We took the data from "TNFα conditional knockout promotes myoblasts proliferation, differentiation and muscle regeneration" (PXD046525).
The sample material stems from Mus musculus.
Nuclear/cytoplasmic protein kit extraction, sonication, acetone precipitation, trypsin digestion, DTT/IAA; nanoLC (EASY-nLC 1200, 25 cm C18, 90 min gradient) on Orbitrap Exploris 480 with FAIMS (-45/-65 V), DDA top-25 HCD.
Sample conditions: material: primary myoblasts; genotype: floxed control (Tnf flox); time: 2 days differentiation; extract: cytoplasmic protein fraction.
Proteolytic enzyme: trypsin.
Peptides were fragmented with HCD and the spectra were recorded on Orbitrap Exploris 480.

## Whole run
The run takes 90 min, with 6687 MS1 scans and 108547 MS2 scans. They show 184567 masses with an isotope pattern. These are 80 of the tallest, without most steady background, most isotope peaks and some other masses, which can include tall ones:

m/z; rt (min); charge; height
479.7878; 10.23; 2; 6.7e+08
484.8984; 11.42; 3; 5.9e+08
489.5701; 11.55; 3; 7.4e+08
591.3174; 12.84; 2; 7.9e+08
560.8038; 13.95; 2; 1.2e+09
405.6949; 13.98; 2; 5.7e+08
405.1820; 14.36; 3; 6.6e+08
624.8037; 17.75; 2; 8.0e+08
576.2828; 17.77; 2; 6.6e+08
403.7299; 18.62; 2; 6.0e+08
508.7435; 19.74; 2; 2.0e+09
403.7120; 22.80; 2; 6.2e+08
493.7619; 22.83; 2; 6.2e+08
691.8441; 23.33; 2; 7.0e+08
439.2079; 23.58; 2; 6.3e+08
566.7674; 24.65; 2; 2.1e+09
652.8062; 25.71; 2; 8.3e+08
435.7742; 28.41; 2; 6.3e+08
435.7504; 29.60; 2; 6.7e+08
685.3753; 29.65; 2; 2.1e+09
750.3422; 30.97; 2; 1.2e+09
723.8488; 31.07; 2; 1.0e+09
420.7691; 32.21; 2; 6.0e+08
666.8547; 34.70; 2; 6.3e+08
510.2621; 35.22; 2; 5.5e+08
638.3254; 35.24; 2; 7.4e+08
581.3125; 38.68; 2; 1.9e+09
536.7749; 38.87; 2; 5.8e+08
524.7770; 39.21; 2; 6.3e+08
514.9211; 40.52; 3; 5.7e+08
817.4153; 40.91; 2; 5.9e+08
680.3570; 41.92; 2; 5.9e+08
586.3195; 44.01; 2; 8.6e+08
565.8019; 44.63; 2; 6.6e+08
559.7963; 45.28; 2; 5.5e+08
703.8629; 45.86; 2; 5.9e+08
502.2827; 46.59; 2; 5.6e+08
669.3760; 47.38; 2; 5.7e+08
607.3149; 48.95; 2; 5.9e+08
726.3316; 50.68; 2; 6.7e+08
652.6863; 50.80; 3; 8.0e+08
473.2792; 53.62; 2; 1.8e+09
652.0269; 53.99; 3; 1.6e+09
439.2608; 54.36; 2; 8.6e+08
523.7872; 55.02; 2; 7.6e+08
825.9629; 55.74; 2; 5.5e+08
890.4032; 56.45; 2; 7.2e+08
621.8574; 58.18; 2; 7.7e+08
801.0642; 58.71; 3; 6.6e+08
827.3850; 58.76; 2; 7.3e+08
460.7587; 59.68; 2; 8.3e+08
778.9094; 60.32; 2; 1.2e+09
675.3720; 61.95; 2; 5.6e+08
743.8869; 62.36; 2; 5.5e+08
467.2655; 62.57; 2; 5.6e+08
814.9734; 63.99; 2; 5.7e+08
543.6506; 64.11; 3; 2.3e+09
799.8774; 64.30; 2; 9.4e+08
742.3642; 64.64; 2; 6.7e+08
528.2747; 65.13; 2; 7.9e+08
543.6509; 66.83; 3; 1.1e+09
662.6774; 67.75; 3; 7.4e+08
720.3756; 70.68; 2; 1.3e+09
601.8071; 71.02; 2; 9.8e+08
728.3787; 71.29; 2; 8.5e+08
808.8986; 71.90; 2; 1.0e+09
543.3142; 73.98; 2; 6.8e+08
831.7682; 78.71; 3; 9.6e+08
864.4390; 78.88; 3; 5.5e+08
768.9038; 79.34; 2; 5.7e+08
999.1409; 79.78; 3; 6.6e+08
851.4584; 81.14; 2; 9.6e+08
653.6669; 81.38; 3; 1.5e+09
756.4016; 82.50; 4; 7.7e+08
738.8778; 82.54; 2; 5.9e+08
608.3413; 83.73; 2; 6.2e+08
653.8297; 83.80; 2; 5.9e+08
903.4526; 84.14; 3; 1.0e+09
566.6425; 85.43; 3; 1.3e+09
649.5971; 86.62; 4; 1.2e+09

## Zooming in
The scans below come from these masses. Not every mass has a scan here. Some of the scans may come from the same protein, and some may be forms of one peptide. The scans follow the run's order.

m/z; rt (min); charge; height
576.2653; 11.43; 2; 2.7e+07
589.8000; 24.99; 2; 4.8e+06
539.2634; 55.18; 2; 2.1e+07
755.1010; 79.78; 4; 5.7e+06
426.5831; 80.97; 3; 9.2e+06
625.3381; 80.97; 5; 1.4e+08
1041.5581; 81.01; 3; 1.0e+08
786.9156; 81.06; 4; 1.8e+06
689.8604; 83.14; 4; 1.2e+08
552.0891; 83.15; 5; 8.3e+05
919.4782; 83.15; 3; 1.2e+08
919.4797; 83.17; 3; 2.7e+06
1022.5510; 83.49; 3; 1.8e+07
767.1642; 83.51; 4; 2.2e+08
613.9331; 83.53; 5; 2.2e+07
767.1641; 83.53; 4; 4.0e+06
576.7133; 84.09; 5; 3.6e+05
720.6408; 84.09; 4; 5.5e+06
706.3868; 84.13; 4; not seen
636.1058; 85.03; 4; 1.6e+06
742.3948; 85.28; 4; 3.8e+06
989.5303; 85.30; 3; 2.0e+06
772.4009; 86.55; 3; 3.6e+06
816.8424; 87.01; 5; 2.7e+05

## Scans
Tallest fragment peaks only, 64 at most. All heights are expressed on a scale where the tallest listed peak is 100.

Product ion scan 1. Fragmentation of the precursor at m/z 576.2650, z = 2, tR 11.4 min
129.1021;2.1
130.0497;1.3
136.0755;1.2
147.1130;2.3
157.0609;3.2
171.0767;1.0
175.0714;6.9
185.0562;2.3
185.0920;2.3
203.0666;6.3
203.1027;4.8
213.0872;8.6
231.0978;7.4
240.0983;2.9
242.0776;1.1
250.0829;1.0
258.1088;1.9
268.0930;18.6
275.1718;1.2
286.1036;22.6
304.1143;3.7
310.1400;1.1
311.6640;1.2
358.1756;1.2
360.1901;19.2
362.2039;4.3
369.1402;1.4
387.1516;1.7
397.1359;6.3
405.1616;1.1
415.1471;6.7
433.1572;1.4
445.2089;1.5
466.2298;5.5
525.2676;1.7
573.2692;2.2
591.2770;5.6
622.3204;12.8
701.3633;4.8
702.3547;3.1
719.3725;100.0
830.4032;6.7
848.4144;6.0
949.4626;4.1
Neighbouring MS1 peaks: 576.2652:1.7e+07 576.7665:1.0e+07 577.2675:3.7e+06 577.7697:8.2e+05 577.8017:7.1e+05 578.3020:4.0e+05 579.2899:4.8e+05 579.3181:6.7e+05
Best hit: DSTEPPYSQK
Probability: 99%
Matched peaks: 129.1021 y1-H2O; 136.0755 immonium Y; 147.1130 y1; 175.0714 a2; 185.0562 b2-H2O; 203.0666 b2; 203.1027 internal-TE-CO; 213.0872 internal-TE-H2O; 231.0978 internal-TE; 275.1718 y2; 286.1036 b3-H2O; 304.1143 b3; 311.6640 y5++; 358.1756 internal-PPY; 360.1901 y6++; 362.2039 y3; 405.1616 a4; 415.1471 b4-H2O; 433.1572 b4; 445.2089 internal-PPYS; 466.2298 y8-H2O++; 525.2676 y4; 573.2692 internal-PPYSQ; 622.3204 y5; 701.3633 y6-H2O; 719.3725 y6; 830.4032 y7-H2O; 848.4144 y7; 949.4626 y8

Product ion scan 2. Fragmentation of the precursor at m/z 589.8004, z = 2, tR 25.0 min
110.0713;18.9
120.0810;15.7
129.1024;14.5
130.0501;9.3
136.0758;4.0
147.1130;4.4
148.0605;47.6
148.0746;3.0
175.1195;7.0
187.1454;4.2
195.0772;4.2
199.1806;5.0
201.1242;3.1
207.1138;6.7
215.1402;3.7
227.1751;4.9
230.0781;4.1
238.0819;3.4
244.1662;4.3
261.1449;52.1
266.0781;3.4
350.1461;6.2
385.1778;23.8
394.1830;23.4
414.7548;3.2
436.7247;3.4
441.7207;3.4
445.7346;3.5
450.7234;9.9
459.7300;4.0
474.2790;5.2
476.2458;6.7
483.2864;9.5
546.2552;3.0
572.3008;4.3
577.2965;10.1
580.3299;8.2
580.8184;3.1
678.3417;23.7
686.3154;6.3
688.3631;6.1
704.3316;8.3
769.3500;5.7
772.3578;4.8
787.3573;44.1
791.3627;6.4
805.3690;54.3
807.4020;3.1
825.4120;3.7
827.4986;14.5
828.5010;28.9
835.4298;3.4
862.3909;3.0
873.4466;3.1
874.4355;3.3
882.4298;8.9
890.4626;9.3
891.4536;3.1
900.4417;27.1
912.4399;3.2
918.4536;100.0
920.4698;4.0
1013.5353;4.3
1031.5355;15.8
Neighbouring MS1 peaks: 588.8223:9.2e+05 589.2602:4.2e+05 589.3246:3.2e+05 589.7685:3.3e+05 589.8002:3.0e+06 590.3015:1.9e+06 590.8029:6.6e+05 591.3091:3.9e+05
Best hit: KDGSASGTTLLE
Probability: 85%
Matched peaks: 130.0501 y1-H2O; 148.0605 y1; 187.1454 internal-TL-CO; 199.1806 internal-LL-CO; 215.1402 internal-TL; 227.1751 internal-LL; 261.1449 y2; 394.1830 b9-H2O++; 450.7234 b10-H2O++; 459.7300 b10++; 546.2552 b6; 686.3154 b8-H2O; 787.3573 b9-H2O; 805.3690 b9; 890.4626 a10; 900.4417 b10-H2O; 918.4536 b10; 1013.5353 b11-H2O; 1031.5355 b11

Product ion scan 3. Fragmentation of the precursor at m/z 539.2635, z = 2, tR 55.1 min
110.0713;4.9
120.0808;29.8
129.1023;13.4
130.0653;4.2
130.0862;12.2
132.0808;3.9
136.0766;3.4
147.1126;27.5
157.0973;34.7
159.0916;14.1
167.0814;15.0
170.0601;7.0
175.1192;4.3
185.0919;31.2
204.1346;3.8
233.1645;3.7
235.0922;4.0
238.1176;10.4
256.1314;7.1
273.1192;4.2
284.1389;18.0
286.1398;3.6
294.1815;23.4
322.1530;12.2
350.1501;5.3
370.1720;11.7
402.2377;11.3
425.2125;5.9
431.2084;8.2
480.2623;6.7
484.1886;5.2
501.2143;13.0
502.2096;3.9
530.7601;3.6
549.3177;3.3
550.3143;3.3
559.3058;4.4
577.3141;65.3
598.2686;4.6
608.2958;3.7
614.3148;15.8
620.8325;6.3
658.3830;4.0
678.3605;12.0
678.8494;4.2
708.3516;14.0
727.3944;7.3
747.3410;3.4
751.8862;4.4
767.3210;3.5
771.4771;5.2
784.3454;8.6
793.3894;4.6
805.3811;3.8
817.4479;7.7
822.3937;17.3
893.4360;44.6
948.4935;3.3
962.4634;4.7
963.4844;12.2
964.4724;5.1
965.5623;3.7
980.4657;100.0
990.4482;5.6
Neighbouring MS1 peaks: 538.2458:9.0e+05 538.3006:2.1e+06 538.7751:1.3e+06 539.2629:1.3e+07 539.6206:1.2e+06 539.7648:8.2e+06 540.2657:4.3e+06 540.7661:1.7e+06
Best hit: PSANMPWFK
Probability: 99%
Matched peaks: 120.0808 immonium F; 129.1023 y1-H2O; 130.0862 y1-NH3; 147.1126 y1; 157.0973 a2; 159.0916 immonium W; 167.0814 b2-H2O; 185.0919 b2; 238.1176 b3-H2O; 256.1314 b3; 273.1192 internal-SAN; 284.1389 internal-PW; 294.1815 y2; 370.1720 b4; 431.2084 internal-PWF; 480.2623 y3; 484.1886 b5-NH3; 501.2143 b5; 559.3058 y4-H2O; 577.3141 y4; 598.2686 b6; 708.3516 y5; 767.3210 b7-NH3; 784.3454 b7; 805.3811 y6-NH3; 822.3937 y6; 893.4360 y7; 962.4634 y8-H2O; 980.4657 y8

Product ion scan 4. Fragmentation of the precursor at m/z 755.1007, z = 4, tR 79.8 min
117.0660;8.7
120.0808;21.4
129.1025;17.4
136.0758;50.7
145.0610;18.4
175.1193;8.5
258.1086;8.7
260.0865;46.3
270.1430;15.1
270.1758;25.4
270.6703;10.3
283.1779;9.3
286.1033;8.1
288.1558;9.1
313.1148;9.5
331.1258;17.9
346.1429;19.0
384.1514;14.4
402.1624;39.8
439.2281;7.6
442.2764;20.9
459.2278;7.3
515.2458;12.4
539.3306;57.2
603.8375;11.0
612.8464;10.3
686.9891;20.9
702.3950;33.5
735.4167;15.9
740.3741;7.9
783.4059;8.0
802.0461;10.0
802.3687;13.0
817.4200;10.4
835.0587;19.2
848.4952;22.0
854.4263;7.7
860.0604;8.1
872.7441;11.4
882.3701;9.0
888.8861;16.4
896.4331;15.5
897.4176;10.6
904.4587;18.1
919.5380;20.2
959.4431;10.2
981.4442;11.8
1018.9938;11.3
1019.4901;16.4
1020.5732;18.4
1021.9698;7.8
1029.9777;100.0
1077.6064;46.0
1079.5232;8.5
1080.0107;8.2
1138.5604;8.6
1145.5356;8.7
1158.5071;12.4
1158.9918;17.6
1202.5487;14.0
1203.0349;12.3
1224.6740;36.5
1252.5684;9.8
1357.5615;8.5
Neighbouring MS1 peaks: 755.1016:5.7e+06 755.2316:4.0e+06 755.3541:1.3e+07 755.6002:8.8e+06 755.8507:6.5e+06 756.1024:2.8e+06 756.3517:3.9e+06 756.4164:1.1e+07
Best hit: SGDAAIVDM(+15.99)VPGKPM(+15.99)C(+57.02)VESFSDYSPLGR
Probability: 70%
Next best: SGDAAIVDMVPGKP(+15.99)M(+15.99)C(+57.02)VESFSDYSPLGR 15%
Same sequence; the site is what is uncertain.
Matched peaks, assuming the first: 117.0660 a2; 120.0808 immonium F; 136.0758 immonium Y; 145.0610 b2; 175.1193 y1; 258.1086 internal-DAA; 260.0865 b3; 283.1779 internal-PGK; 313.1148 b4-H2O; 331.1258 b4; 384.1514 b5-H2O; 402.1624 b5; 442.2764 y4; 515.2458 b6; 835.0587 y22+++; 872.7441 y23+++; 896.4331 y24+++; 1021.9698 y18++; 1202.5487 y21++

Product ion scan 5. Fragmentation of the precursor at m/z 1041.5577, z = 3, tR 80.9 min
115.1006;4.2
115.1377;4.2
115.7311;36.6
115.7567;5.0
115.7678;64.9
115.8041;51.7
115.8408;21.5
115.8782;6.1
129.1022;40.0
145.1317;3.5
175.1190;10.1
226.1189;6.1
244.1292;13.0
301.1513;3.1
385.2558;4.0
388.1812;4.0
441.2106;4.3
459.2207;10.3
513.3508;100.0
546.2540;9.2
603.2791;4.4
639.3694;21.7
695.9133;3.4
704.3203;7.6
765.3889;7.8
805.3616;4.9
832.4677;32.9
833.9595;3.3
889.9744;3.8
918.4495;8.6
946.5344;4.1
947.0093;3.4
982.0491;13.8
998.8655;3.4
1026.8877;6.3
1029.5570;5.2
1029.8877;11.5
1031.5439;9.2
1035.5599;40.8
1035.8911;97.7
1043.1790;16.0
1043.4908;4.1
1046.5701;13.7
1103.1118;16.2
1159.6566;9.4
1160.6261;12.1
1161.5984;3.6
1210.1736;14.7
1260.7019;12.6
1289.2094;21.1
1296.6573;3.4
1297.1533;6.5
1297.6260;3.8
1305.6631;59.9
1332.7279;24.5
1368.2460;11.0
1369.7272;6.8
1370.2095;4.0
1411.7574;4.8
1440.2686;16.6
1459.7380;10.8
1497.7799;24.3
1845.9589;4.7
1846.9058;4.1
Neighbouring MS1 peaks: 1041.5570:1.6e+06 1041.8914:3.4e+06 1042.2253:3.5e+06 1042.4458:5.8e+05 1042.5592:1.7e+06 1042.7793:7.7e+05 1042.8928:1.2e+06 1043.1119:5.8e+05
Against scan 2, this peptide measures about 1944.07 Da heavier. The peaks in common include that scan's b6, b9, b10 and b11.
Best hit: KDGSASGTTLLEALDC(+57.02)ILPPTRPTDKPLR
Probability: 99%
Matched peaks: 175.1190 y1; 226.1189 b2-H2O; 244.1292 b2; 301.1513 b3; 385.2558 y3; 388.1812 b4; 441.2106 b5-H2O; 459.2207 b5; 513.3508 y4; 546.2540 b6; 603.2791 b7; 639.3694 y11++; 695.9133 y12++; 704.3203 b8; 805.3616 b9; 832.4677 y14++; 889.9744 y15++; 918.4495 b10; 946.5344 y16++; 982.0491 y17++; 998.8655 y28+++; 1031.5439 b11; 1035.5599 p-H2O+++; 1035.8911 p-NH3+++; 1046.5701 y18++; 1103.1118 y19++; 1159.6566 y20++; 1210.1736 y21++; 1260.7019 y22++; 1289.2094 y23++; 1296.6573 b25-H2O++; 1297.1533 b25-NH3++; 1305.6631 b25++; 1332.7279 y24++; 1368.2460 y25++; 1369.7272 b26++; 1411.7574 y26++; 1440.2686 y27++; 1459.7380 b15; 1497.7799 y28++; 1845.9589 b18

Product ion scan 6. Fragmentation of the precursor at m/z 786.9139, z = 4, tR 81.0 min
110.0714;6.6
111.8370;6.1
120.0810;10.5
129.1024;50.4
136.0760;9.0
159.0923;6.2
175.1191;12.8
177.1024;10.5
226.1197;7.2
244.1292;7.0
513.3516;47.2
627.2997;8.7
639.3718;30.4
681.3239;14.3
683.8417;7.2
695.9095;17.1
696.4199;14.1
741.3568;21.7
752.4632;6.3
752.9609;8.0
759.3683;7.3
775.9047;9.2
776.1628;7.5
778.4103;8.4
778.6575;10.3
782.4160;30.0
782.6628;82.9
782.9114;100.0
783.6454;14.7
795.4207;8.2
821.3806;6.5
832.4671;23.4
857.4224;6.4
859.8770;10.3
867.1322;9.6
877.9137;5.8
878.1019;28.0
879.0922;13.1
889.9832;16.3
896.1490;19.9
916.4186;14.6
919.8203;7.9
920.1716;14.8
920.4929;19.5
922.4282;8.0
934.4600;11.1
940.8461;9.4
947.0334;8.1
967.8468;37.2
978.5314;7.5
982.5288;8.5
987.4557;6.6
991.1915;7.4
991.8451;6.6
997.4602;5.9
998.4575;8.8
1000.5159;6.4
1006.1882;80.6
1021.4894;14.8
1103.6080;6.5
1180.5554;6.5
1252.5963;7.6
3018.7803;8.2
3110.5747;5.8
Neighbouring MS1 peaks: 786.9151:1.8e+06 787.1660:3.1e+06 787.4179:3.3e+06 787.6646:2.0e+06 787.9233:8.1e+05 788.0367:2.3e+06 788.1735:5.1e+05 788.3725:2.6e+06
Best hit: unknown

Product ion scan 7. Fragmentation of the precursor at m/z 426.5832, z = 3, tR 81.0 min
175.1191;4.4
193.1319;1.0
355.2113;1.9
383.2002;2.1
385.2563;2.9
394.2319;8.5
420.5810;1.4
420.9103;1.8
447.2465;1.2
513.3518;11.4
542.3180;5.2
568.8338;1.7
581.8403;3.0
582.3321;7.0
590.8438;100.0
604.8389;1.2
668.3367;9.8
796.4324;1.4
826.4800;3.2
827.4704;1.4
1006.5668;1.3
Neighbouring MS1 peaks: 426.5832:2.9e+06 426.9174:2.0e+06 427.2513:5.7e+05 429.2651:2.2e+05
Compared with scan 5, this peptide measures about 1844.92 Da lighter. Shared peaks include scan 5's y1, y3 and y4. Shifted by that mass, divided by the ion's charge: that scan's b25++ to 383.2002 (b7++ here).
Best hit: PPTRPTDKPLR
Probability: 99%
Matched peaks: 175.1191 y1; 193.1319 y3++; 355.2113 internal-PTR; 383.2002 b7++; 385.2563 y3; 394.2319 y10+++; 420.5810 p-H2O+++; 420.9103 p-NH3+++; 447.2465 b8++; 513.3518 y4; 542.3180 y9++; 581.8403 y10-H2O++; 582.3321 y10-NH3++; 590.8438 y10++; 668.3367 internal-PTRPTD; 826.4800 y7

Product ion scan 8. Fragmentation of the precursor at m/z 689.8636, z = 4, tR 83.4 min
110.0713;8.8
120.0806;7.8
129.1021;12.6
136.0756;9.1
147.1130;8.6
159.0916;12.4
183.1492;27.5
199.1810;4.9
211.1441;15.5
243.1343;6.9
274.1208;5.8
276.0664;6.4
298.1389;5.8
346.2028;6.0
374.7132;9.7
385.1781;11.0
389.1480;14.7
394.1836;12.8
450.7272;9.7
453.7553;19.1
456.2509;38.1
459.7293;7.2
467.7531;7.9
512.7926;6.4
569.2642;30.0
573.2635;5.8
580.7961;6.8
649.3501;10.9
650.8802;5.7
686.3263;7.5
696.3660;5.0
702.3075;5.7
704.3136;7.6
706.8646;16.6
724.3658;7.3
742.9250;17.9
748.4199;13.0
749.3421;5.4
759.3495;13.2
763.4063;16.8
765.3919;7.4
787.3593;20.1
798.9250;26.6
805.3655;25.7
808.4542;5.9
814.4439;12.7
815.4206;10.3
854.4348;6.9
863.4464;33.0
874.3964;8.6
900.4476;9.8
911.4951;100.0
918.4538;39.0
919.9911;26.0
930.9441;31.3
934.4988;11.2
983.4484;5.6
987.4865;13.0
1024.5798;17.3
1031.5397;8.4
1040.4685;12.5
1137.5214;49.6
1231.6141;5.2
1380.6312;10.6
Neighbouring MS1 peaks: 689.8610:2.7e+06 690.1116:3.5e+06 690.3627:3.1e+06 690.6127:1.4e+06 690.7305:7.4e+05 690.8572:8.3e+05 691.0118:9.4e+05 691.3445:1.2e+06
Against scan 5, the neutral mass is about 366.23 Da lighter. Recurring here: that scan's b9, b10 and b11. Moved by the same mass, divided by the ion's charge: that scan's y11++ to 456.2509 (y8++ here), y12++ to 512.7926 (y9++ here), y14++ to 649.3501 (y11++ here), y15++ to 706.8646 (y12++ here), y16++ to 763.4063 (y13++ here).
Best hit: KDGSASGTTLLEALDC(+57.02)ILPPTRPTDK
Probability: 90%
Matched peaks: 129.1021 y1-H2O; 147.1130 y1; 183.1492 internal-LP-CO; 211.1441 internal-LP; 243.1343 internal-LE; 274.1208 internal-C(+57.02)I; 276.0664 internal-DC(+57.02); 389.1480 internal-LDC(+57.02); 394.1836 b9-H2O++; 450.7272 b10-H2O++; 456.2509 y8++; 459.7293 b10++; 512.7926 y9++; 580.7961 b12++; 649.3501 y11++; 706.8646 y12++; 763.4063 y13++; 787.3593 b9-H2O; 798.9250 y14++; 805.3655 b9; 814.4439 y7; 854.4348 y15-H2O++; 863.4464 y15++; 900.4476 b10-H2O; 911.4951 y8; 918.4538 b10; 919.9911 y16++; 1024.5798 y9; 1031.5397 b11; 1231.6141 b13

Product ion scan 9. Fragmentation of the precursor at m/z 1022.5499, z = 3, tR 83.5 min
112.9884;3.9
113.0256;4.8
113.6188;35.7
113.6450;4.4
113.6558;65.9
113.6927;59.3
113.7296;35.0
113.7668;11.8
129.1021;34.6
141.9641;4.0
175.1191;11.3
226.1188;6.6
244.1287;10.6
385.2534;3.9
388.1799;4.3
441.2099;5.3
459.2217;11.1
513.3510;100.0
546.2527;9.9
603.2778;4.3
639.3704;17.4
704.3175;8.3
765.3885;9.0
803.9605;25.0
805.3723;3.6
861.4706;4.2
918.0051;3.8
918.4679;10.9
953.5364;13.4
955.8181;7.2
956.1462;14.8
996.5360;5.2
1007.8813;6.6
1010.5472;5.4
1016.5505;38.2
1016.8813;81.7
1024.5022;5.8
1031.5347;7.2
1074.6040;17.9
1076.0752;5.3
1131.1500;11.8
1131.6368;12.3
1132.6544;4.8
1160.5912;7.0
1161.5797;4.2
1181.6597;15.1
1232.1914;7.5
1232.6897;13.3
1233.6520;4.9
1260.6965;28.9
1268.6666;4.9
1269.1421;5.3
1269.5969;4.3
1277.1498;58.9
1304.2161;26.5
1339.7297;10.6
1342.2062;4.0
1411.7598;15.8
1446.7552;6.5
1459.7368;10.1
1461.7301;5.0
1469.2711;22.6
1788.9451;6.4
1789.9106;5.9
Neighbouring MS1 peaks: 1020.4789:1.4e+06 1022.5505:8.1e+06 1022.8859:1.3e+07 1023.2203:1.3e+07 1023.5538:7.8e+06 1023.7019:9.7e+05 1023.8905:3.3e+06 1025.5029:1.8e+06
Against scan 5, this peptide measures about 57.02 Da lighter. Recurring here: scan 5's b9, b10, b11, b15, y1, y3, y4 and y11++. Shifted by that mass, divided by the ion's charge: scan 5's b25++ to 1277.1498, y14++ to 803.9605, y15++ to 861.4706, y16++ to 918.0051, y17++ to 953.5364.
Best hit: KDGSASGTTLLEALDCILPPTRPTDKPLR
Probability: 99%
Matched peaks: 175.1191 y1; 226.1188 b2-H2O; 244.1287 b2; 385.2534 y3; 388.1799 b4; 441.2099 b5-H2O; 459.2217 b5; 513.3510 y4; 546.2527 b6; 603.2778 b7; 639.3704 y11++; 704.3175 b8; 803.9605 y14++; 805.3723 b9; 861.4706 y15++; 918.0051 y16++; 918.4679 b10; 953.5364 y17++; 1016.5505 p-H2O+++; 1016.8813 p-NH3+++; 1031.5347 b11; 1074.6040 y19++; 1131.1500 y20++; 1160.5912 b12; 1181.6597 y21++; 1232.1914 y22++; 1232.6897 y22++ M+1; 1260.6965 y23++; 1277.1498 b25++; 1304.2161 y24++; 1339.7297 y25++; 1411.7598 y27++; 1459.7368 b15; 1469.2711 y28++

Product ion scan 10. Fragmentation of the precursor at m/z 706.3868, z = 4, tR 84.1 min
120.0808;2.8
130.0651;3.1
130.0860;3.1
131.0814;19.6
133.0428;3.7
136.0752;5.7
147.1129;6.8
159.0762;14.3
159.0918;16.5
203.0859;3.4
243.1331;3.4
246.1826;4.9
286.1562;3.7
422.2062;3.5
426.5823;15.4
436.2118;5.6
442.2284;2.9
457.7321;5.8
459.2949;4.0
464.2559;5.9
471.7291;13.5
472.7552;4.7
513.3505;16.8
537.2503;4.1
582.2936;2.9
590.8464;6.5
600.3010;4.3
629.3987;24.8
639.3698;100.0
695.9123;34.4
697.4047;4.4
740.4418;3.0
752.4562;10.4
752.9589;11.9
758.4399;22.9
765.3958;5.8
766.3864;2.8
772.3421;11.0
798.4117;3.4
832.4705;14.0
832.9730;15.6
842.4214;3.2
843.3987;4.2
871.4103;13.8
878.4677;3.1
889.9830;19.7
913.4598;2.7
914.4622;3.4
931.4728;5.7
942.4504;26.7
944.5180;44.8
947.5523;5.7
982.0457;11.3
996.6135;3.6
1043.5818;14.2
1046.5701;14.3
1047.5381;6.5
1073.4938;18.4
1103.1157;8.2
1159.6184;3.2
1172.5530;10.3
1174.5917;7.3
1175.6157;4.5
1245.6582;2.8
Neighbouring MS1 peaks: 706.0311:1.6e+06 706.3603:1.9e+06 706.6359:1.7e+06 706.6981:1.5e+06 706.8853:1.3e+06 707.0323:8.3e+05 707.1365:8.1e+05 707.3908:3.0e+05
Relative to scan 5, this peptide measures about 300.13 Da lighter. Shared peaks include scan 5's y4, y11++, y12++, y14++, y15++, y17++, y18++ and y19++.
Best hit: SASGTTLLEALDC(+57.02)ILPPTRPTDKPLR
Probability: 99%
Matched peaks: 131.0814 a2; 133.0428 immonium C(cam); 159.0762 b2; 243.1331 internal-LE; 426.5823 y11+++; 442.2284 internal-PTDK; 513.3505 y4; 590.8464 y10++; 600.3010 b7-H2O; 639.3698 y11++; 695.9123 y12++; 752.4562 y13++; 752.9589 y13++ M+1; 832.4705 y14++; 832.9730 y14++ M+1; 842.4214 b9-H2O; 889.9830 y15++; 913.4598 b10-H2O; 931.4728 b10; 982.0457 y17++; 1046.5701 y18++; 1103.1157 y19++

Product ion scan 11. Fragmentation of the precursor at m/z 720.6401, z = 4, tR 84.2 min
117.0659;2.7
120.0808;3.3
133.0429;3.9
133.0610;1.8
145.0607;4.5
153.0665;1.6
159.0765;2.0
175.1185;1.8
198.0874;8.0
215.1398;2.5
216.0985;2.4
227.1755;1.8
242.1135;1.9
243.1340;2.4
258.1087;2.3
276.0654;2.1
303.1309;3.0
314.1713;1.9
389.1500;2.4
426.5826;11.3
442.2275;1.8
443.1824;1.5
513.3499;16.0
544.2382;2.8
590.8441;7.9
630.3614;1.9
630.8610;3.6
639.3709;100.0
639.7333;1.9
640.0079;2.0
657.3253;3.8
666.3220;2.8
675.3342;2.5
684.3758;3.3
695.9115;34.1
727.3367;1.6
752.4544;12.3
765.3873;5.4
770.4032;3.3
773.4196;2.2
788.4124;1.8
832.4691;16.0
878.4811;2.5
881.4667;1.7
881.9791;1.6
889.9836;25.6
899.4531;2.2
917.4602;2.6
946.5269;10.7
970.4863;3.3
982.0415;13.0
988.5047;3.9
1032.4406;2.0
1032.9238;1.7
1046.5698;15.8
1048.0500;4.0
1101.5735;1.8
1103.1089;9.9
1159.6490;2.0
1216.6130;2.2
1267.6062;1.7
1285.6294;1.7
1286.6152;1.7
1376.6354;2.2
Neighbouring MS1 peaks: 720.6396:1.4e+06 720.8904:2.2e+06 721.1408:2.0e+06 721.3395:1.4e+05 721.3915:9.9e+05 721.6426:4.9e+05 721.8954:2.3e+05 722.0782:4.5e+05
Relative to scan 10, the neutral mass is about 57.01 Da heavier. Shared peaks include that scan's y11+++, y12++, y13++, y14++, y15++, y17++, y18++ and y19++. Shifted by that mass: that scan's b10 to 988.5047 (b11 here).
Best hit: GSASGTTLLEALDC(+57.02)ILPPTRPTDKPLR
Probability: 99%
Matched peaks: 117.0659 a2; 133.0429 immonium C(cam); 145.0607 b2; 159.0765 internal-SA; 175.1185 y1; 198.0874 b3-H2O; 215.1398 internal-TL; 216.0985 b3; 227.1755 internal-LL; 243.1340 internal-LE; 276.0654 internal-DC(+57.02); 303.1309 b4; 314.1713 internal-LEA; 389.1500 internal-LDC(+57.02); 426.5826 y11+++; 442.2275 internal-PTDK; 443.1824 b6-H2O; 513.3499 y4; 544.2382 b7-H2O; 590.8441 y10++; 630.3614 y11-H2O++; 630.8610 y11-NH3++; 639.3709 y11++; 657.3253 b8-H2O; 675.3342 b8; 695.9115 y12++; 752.4544 y13++; 770.4032 b9-H2O; 788.4124 b9; 832.4691 y14++; 881.4667 y15-NH3++; 889.9836 y15++; 899.4531 b10-H2O; 917.4602 b10; 946.5269 y16++; 970.4863 b11-H2O; 982.0415 y17++; 988.5047 b11; 1046.5698 y18++; 1101.5735 b12; 1103.1089 y19++; 1159.6490 y20++; 1216.6130 b13; 1376.6354 b14

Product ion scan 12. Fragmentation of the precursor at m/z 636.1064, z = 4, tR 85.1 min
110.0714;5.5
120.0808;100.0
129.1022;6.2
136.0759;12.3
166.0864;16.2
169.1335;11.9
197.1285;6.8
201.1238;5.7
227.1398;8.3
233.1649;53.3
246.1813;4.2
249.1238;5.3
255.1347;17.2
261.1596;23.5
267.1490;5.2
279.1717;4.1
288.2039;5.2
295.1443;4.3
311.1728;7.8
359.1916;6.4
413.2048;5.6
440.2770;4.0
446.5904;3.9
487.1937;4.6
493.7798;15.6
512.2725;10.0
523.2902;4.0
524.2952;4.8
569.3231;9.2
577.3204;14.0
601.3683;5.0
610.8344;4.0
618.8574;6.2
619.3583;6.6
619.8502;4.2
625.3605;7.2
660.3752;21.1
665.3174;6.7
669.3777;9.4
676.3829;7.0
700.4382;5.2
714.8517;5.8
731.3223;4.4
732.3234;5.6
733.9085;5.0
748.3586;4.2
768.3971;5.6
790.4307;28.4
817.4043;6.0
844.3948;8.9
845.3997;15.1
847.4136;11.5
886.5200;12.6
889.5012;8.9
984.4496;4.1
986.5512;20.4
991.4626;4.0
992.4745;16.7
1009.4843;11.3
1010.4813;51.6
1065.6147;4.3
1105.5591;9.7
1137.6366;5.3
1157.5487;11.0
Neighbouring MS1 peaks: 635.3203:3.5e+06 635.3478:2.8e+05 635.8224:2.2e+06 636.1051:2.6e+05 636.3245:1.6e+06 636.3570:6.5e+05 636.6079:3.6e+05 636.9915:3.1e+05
Best hit: (+26.02)-VETGVLKPGMVVTFAPVNVTTEVK
Probability: 80%
Matched peaks: 120.0808 immonium F; 129.1022 y1-H2O; 169.1335 internal-PV-CO; 197.1285 internal-PV; 201.1238 internal-VT; 227.1398 a2; 246.1813 y2; 249.1238 internal-TF; 255.1347 b2; 311.1728 internal-PVN; 413.2048 b4; 493.7798 y9++; 512.2725 b5; 569.3231 b11++; 577.3204 y5; 618.8574 b12++; 619.3583 b12++ M+1; 625.3605 b6; 660.3752 b13-H2O++; 669.3777 b13++; 676.3829 y6; 733.9085 b14-H2O++; 790.4307 y7; 889.5012 y8; 986.5512 y9; 1137.6366 b11

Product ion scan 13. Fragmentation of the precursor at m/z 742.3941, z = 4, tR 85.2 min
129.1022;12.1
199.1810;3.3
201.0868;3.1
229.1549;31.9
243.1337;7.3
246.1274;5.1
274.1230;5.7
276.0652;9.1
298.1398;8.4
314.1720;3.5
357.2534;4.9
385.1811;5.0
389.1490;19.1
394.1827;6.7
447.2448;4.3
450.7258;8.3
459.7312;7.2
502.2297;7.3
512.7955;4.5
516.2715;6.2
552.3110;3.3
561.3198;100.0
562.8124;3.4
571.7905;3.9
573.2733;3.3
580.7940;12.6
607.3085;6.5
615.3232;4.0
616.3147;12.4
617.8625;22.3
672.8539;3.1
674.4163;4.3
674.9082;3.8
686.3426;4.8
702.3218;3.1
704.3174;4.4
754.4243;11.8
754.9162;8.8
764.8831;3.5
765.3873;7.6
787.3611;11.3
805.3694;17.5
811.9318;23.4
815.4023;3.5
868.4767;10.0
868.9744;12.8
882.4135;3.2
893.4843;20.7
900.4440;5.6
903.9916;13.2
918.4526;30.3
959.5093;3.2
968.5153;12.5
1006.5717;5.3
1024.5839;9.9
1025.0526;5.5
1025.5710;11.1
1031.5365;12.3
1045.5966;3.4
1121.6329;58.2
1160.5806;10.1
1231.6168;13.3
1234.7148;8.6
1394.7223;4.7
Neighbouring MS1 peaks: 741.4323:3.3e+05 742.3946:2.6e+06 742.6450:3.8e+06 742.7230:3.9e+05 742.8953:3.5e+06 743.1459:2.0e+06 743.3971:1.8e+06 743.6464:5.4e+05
Relative to scan 9, this peptide measures about 99.08 Da lighter. Recurring here: that scan's b8, b9, b10, b11 and b12. Shifted by that mass, divided by the ion's charge: that scan's y14++ to 754.4243 (y13++ here), y15++ to 811.9318 (y14++ here), y16++ to 868.4767 (y15++ here), y17++ to 903.9916 (y16++ here), y19++ to 1025.0526 (y18++ here).
Best hit: KDGSASGTTLLEALDC(+57.02)ILPPTRPTDKPL
Probability: 99%
Matched peaks: 201.0868 internal-EA; 229.1549 y2; 243.1337 internal-LE; 246.1274 internal-C(+57.02)I-CO; 274.1230 internal-C(+57.02)I; 276.0652 internal-DC(+57.02); 314.1720 internal-LEA; 357.2534 y3; 389.1490 internal-LDC(+57.02); 394.1827 b9-H2O++; 450.7258 b10-H2O++; 459.7312 b10++; 502.2297 internal-LDC(+57.02)I; 512.7955 y9++; 516.2715 b11++; 552.3110 y10-H2O++; 561.3198 y10++; 571.7905 b12-H2O++; 580.7940 b12++; 607.3085 b13-H2O++; 616.3147 b13++; 617.8625 y11++; 672.8539 b14++; 704.3174 b8; 754.4243 y13++; 787.3611 b9-H2O; 805.3694 b9; 811.9318 y14++; 868.4767 y15++; 868.9744 y15++ M+1; 900.4440 b10-H2O; 903.9916 y16++; 918.4526 b10; 959.5093 y17-H2O++; 968.5153 y17++; 1006.5717 y9-H2O; 1024.5839 y9; 1025.0526 y18++; 1031.5365 b11; 1121.6329 y10; 1160.5806 b12; 1231.6168 b13; 1234.7148 y11

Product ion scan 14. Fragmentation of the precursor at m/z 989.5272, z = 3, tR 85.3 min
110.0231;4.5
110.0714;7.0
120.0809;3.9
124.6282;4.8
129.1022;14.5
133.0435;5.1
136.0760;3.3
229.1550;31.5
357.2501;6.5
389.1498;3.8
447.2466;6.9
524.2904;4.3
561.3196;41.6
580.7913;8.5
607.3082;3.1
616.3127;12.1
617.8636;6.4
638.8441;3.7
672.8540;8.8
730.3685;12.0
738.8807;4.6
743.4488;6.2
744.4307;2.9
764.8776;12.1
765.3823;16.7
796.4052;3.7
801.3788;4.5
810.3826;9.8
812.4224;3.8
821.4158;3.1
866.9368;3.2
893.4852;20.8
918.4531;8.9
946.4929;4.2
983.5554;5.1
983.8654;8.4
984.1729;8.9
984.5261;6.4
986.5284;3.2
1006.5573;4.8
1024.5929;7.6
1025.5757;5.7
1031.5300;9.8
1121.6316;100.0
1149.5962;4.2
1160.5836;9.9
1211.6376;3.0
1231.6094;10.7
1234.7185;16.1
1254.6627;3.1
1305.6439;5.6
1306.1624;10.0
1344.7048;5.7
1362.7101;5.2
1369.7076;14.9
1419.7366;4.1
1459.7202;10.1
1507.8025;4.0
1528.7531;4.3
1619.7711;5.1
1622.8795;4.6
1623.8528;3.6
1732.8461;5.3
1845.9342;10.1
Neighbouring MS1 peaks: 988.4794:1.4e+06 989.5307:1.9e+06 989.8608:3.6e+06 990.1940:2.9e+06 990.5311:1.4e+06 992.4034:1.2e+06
The same neutral mass as scan 13, at another charge and at about the same time. Shared peaks include scan 13's b14++, y2, y3, y9, y10, y10++, y11 and y11++.
Best hit: KDGSASGTTLLEALDC(+57.02)ILPPTRPTDKPL
Probability: 99%
Matched peaks: 133.0435 immonium C(cam); 229.1550 y2; 357.2501 y3; 389.1498 internal-LDC(+57.02); 561.3196 y10++; 580.7913 b12++; 607.3082 b13-H2O++; 616.3127 b13++; 617.8636 y11++; 672.8540 b14++; 730.3685 b15++; 801.3788 b16-H2O++; 810.3826 b16++; 866.9368 b17++; 918.4531 b10; 1006.5573 y9-H2O; 1024.5929 y9; 1031.5300 b11; 1121.6316 y10; 1160.5836 b12; 1231.6094 b13; 1234.7185 y11; 1254.6627 y23++; 1305.6439 b25++; 1344.7048 b14; 1369.7076 b26++; 1419.7366 y27++; 1459.7202 b15; 1619.7711 b16; 1622.8795 y14; 1732.8461 b17; 1845.9342 b18

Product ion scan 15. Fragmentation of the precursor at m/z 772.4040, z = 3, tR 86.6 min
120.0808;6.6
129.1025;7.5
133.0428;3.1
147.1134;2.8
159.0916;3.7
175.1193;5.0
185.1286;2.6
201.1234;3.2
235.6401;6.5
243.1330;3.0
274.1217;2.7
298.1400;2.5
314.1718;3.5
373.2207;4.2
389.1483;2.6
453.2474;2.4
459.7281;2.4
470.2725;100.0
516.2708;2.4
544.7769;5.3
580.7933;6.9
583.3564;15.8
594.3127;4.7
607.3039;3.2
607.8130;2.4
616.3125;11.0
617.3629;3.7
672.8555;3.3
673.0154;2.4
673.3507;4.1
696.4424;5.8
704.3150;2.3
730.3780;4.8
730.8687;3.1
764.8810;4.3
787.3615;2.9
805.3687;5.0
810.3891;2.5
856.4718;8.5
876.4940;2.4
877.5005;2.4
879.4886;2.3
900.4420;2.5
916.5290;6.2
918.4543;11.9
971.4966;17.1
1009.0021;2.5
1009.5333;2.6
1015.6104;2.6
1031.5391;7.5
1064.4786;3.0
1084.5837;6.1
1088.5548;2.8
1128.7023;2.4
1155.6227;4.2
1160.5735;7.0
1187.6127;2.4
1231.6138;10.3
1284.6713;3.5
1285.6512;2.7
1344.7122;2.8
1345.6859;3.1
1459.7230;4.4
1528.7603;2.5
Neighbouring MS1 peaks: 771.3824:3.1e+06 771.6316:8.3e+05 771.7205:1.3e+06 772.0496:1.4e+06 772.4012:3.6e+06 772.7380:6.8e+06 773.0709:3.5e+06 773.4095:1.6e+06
Against scan 8, the neutral mass is about 441.24 Da lighter. The peaks in common include scan 8's b9, b10, b10++, b11, b12++ and b13. Shifted by that mass, divided by the ion's charge: scan 8's y8++ to 235.6401 (y4++ here), y9 to 583.3564 (y5 here).
Best hit: KDGSASGTTLLEALDC(+57.02)ILPPTR
Probability: 99%
Matched peaks: 133.0428 immonium C(cam); 175.1193 y1; 185.1286 internal-AL; 235.6401 y4++; 243.1330 internal-LE; 274.1217 internal-C(+57.02)I; 314.1718 internal-LEA; 373.2207 y3; 389.1483 internal-LDC(+57.02); 453.2474 y4-NH3; 459.7281 b10++; 470.2725 y4; 516.2708 b11++; 580.7933 b12++; 583.3564 y5; 607.3039 b13-H2O++; 616.3125 b13++; 672.8555 b14++; 696.4424 y6; 704.3150 b8; 787.3615 b9-H2O; 805.3687 b9; 810.3891 b16++; 856.4718 y7; 900.4420 b10-H2O; 918.4543 b10; 971.4966 y8; 1031.5391 b11; 1084.5837 y9; 1155.6227 y10; 1160.5735 b12; 1231.6138 b13; 1284.6713 y11; 1344.7122 b14; 1459.7230 b15

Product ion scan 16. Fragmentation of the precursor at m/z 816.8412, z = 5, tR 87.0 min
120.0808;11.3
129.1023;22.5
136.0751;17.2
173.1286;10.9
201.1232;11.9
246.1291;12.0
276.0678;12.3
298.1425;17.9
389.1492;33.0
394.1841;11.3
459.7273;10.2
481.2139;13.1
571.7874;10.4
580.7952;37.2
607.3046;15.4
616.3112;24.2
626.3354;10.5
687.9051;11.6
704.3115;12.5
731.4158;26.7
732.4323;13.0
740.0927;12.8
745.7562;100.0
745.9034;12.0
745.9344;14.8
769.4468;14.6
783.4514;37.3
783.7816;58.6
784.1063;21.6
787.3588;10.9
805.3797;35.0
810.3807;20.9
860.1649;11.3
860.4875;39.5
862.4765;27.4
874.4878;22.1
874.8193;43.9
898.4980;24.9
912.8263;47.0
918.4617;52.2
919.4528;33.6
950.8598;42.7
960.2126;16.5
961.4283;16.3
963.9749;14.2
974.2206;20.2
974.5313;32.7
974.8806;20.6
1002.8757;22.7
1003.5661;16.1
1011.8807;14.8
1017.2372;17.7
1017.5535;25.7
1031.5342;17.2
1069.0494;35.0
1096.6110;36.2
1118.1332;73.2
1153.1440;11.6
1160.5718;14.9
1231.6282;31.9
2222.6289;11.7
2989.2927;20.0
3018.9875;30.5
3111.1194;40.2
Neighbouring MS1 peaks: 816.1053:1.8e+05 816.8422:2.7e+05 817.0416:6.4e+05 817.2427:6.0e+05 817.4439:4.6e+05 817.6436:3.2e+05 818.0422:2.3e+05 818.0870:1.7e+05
Best hit: KDGSASGTTLLEALDC(+57.02)ILPPTRPTDKPLR(+0.98)LPLQDVYK
Probability: 25%
Next best: KDGSASGTTLLEALDC(+57.02)ILPPTR(+0.98)PTDKPLRLPLQDVYK 10%
Same sequence; the site is what is uncertain.
Matched peaks, assuming the first: 129.1023 y1-H2O; 136.0751 immonium Y; 276.0678 internal-DC(+57.02); 389.1492 internal-LDC(+57.02); 394.1841 b9-H2O++; 459.7273 b10++; 571.7874 b12-H2O++; 580.7952 b12++; 607.3046 b13-H2O++; 616.3112 b13++; 704.3115 b8; 745.7562 y19+++; 783.4514 y20+++; 783.7816 y20+++ M+1; 787.3588 b9-H2O; 805.3797 b9; 810.3807 b16++; 862.4765 y7; 874.4878 y22+++; 874.8193 y22+++ M+1; 912.8263 y23+++; 918.4617 b10; 974.2206 y25+++; 1017.2372 y26+++; 1031.5342 b11; 1118.1332 y19++; 1160.5718 b12; 1231.6282 b13

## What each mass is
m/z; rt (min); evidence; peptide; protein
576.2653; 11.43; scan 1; DSTEPPYSQK; Eef1a1
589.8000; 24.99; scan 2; KDGSASGTTLLE; Eef1a1
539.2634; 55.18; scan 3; PSANMPWFK; Eef1a1
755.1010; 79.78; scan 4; SGDAAIVDM(+15.99)VPGKPM(+15.99)C(+57.02)VESFSDYSPLGR (site uncertain); a variant or close relative of Eef1a1
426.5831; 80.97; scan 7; PPTRPTDKPLR; Eef1a1 (or a close relative)
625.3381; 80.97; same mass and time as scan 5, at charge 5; KDGSASGTTLLEALDC(+57.02)ILPPTRPTDKPLR; Eef1a1
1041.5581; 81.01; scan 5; KDGSASGTTLLEALDC(+57.02)ILPPTRPTDKPLR; Eef1a1
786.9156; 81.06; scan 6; unassigned; -
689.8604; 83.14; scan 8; KDGSASGTTLLEALDC(+57.02)ILPPTRPTDK; Eef1a1
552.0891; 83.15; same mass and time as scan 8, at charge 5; KDGSASGTTLLEALDC(+57.02)ILPPTRPTDK; Eef1a1
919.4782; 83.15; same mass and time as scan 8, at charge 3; KDGSASGTTLLEALDC(+57.02)ILPPTRPTDK; Eef1a1
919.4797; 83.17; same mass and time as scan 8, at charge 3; KDGSASGTTLLEALDC(+57.02)ILPPTRPTDK; Eef1a1
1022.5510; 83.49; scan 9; KDGSASGTTLLEALDCILPPTRPTDKPLR; Eef1a1
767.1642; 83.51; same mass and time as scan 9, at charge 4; KDGSASGTTLLEALDCILPPTRPTDKPLR; Eef1a1
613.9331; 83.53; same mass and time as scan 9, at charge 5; KDGSASGTTLLEALDCILPPTRPTDKPLR; Eef1a1
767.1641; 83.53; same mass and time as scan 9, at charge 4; KDGSASGTTLLEALDCILPPTRPTDKPLR; Eef1a1
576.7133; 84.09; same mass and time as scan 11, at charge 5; GSASGTTLLEALDC(+57.02)ILPPTRPTDKPLR; Eef1a1
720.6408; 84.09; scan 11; GSASGTTLLEALDC(+57.02)ILPPTRPTDKPLR; Eef1a1
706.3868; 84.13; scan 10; SASGTTLLEALDC(+57.02)ILPPTRPTDKPLR; Eef1a1
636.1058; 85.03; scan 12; (+26.02)-VETGVLKPGMVVTFAPVNVTTEVK (uncertain); Eef1a1, if the peptide is right
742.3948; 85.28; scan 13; KDGSASGTTLLEALDC(+57.02)ILPPTRPTDKPL; Eef1a1
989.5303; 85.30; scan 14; KDGSASGTTLLEALDC(+57.02)ILPPTRPTDKPL; Eef1a1
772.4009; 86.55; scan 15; KDGSASGTTLLEALDC(+57.02)ILPPTR; Eef1a1
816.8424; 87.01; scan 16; KDGSASGTTLLEALDC(+57.02)ILPPTRPTDKPLR(+0.98)LPLQDVYK (only a guess); Eef1a1, if the peptide is right

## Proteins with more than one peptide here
- Scans 1, 2, 3, 4, 5, 7, 8, 9, 10, 11, 13, 14 and 15: 11 peptides of Elongation factor 1-alpha 1 (Eef1a1, P10126) or of its close relatives. Scans 12 and 16 may belong here too.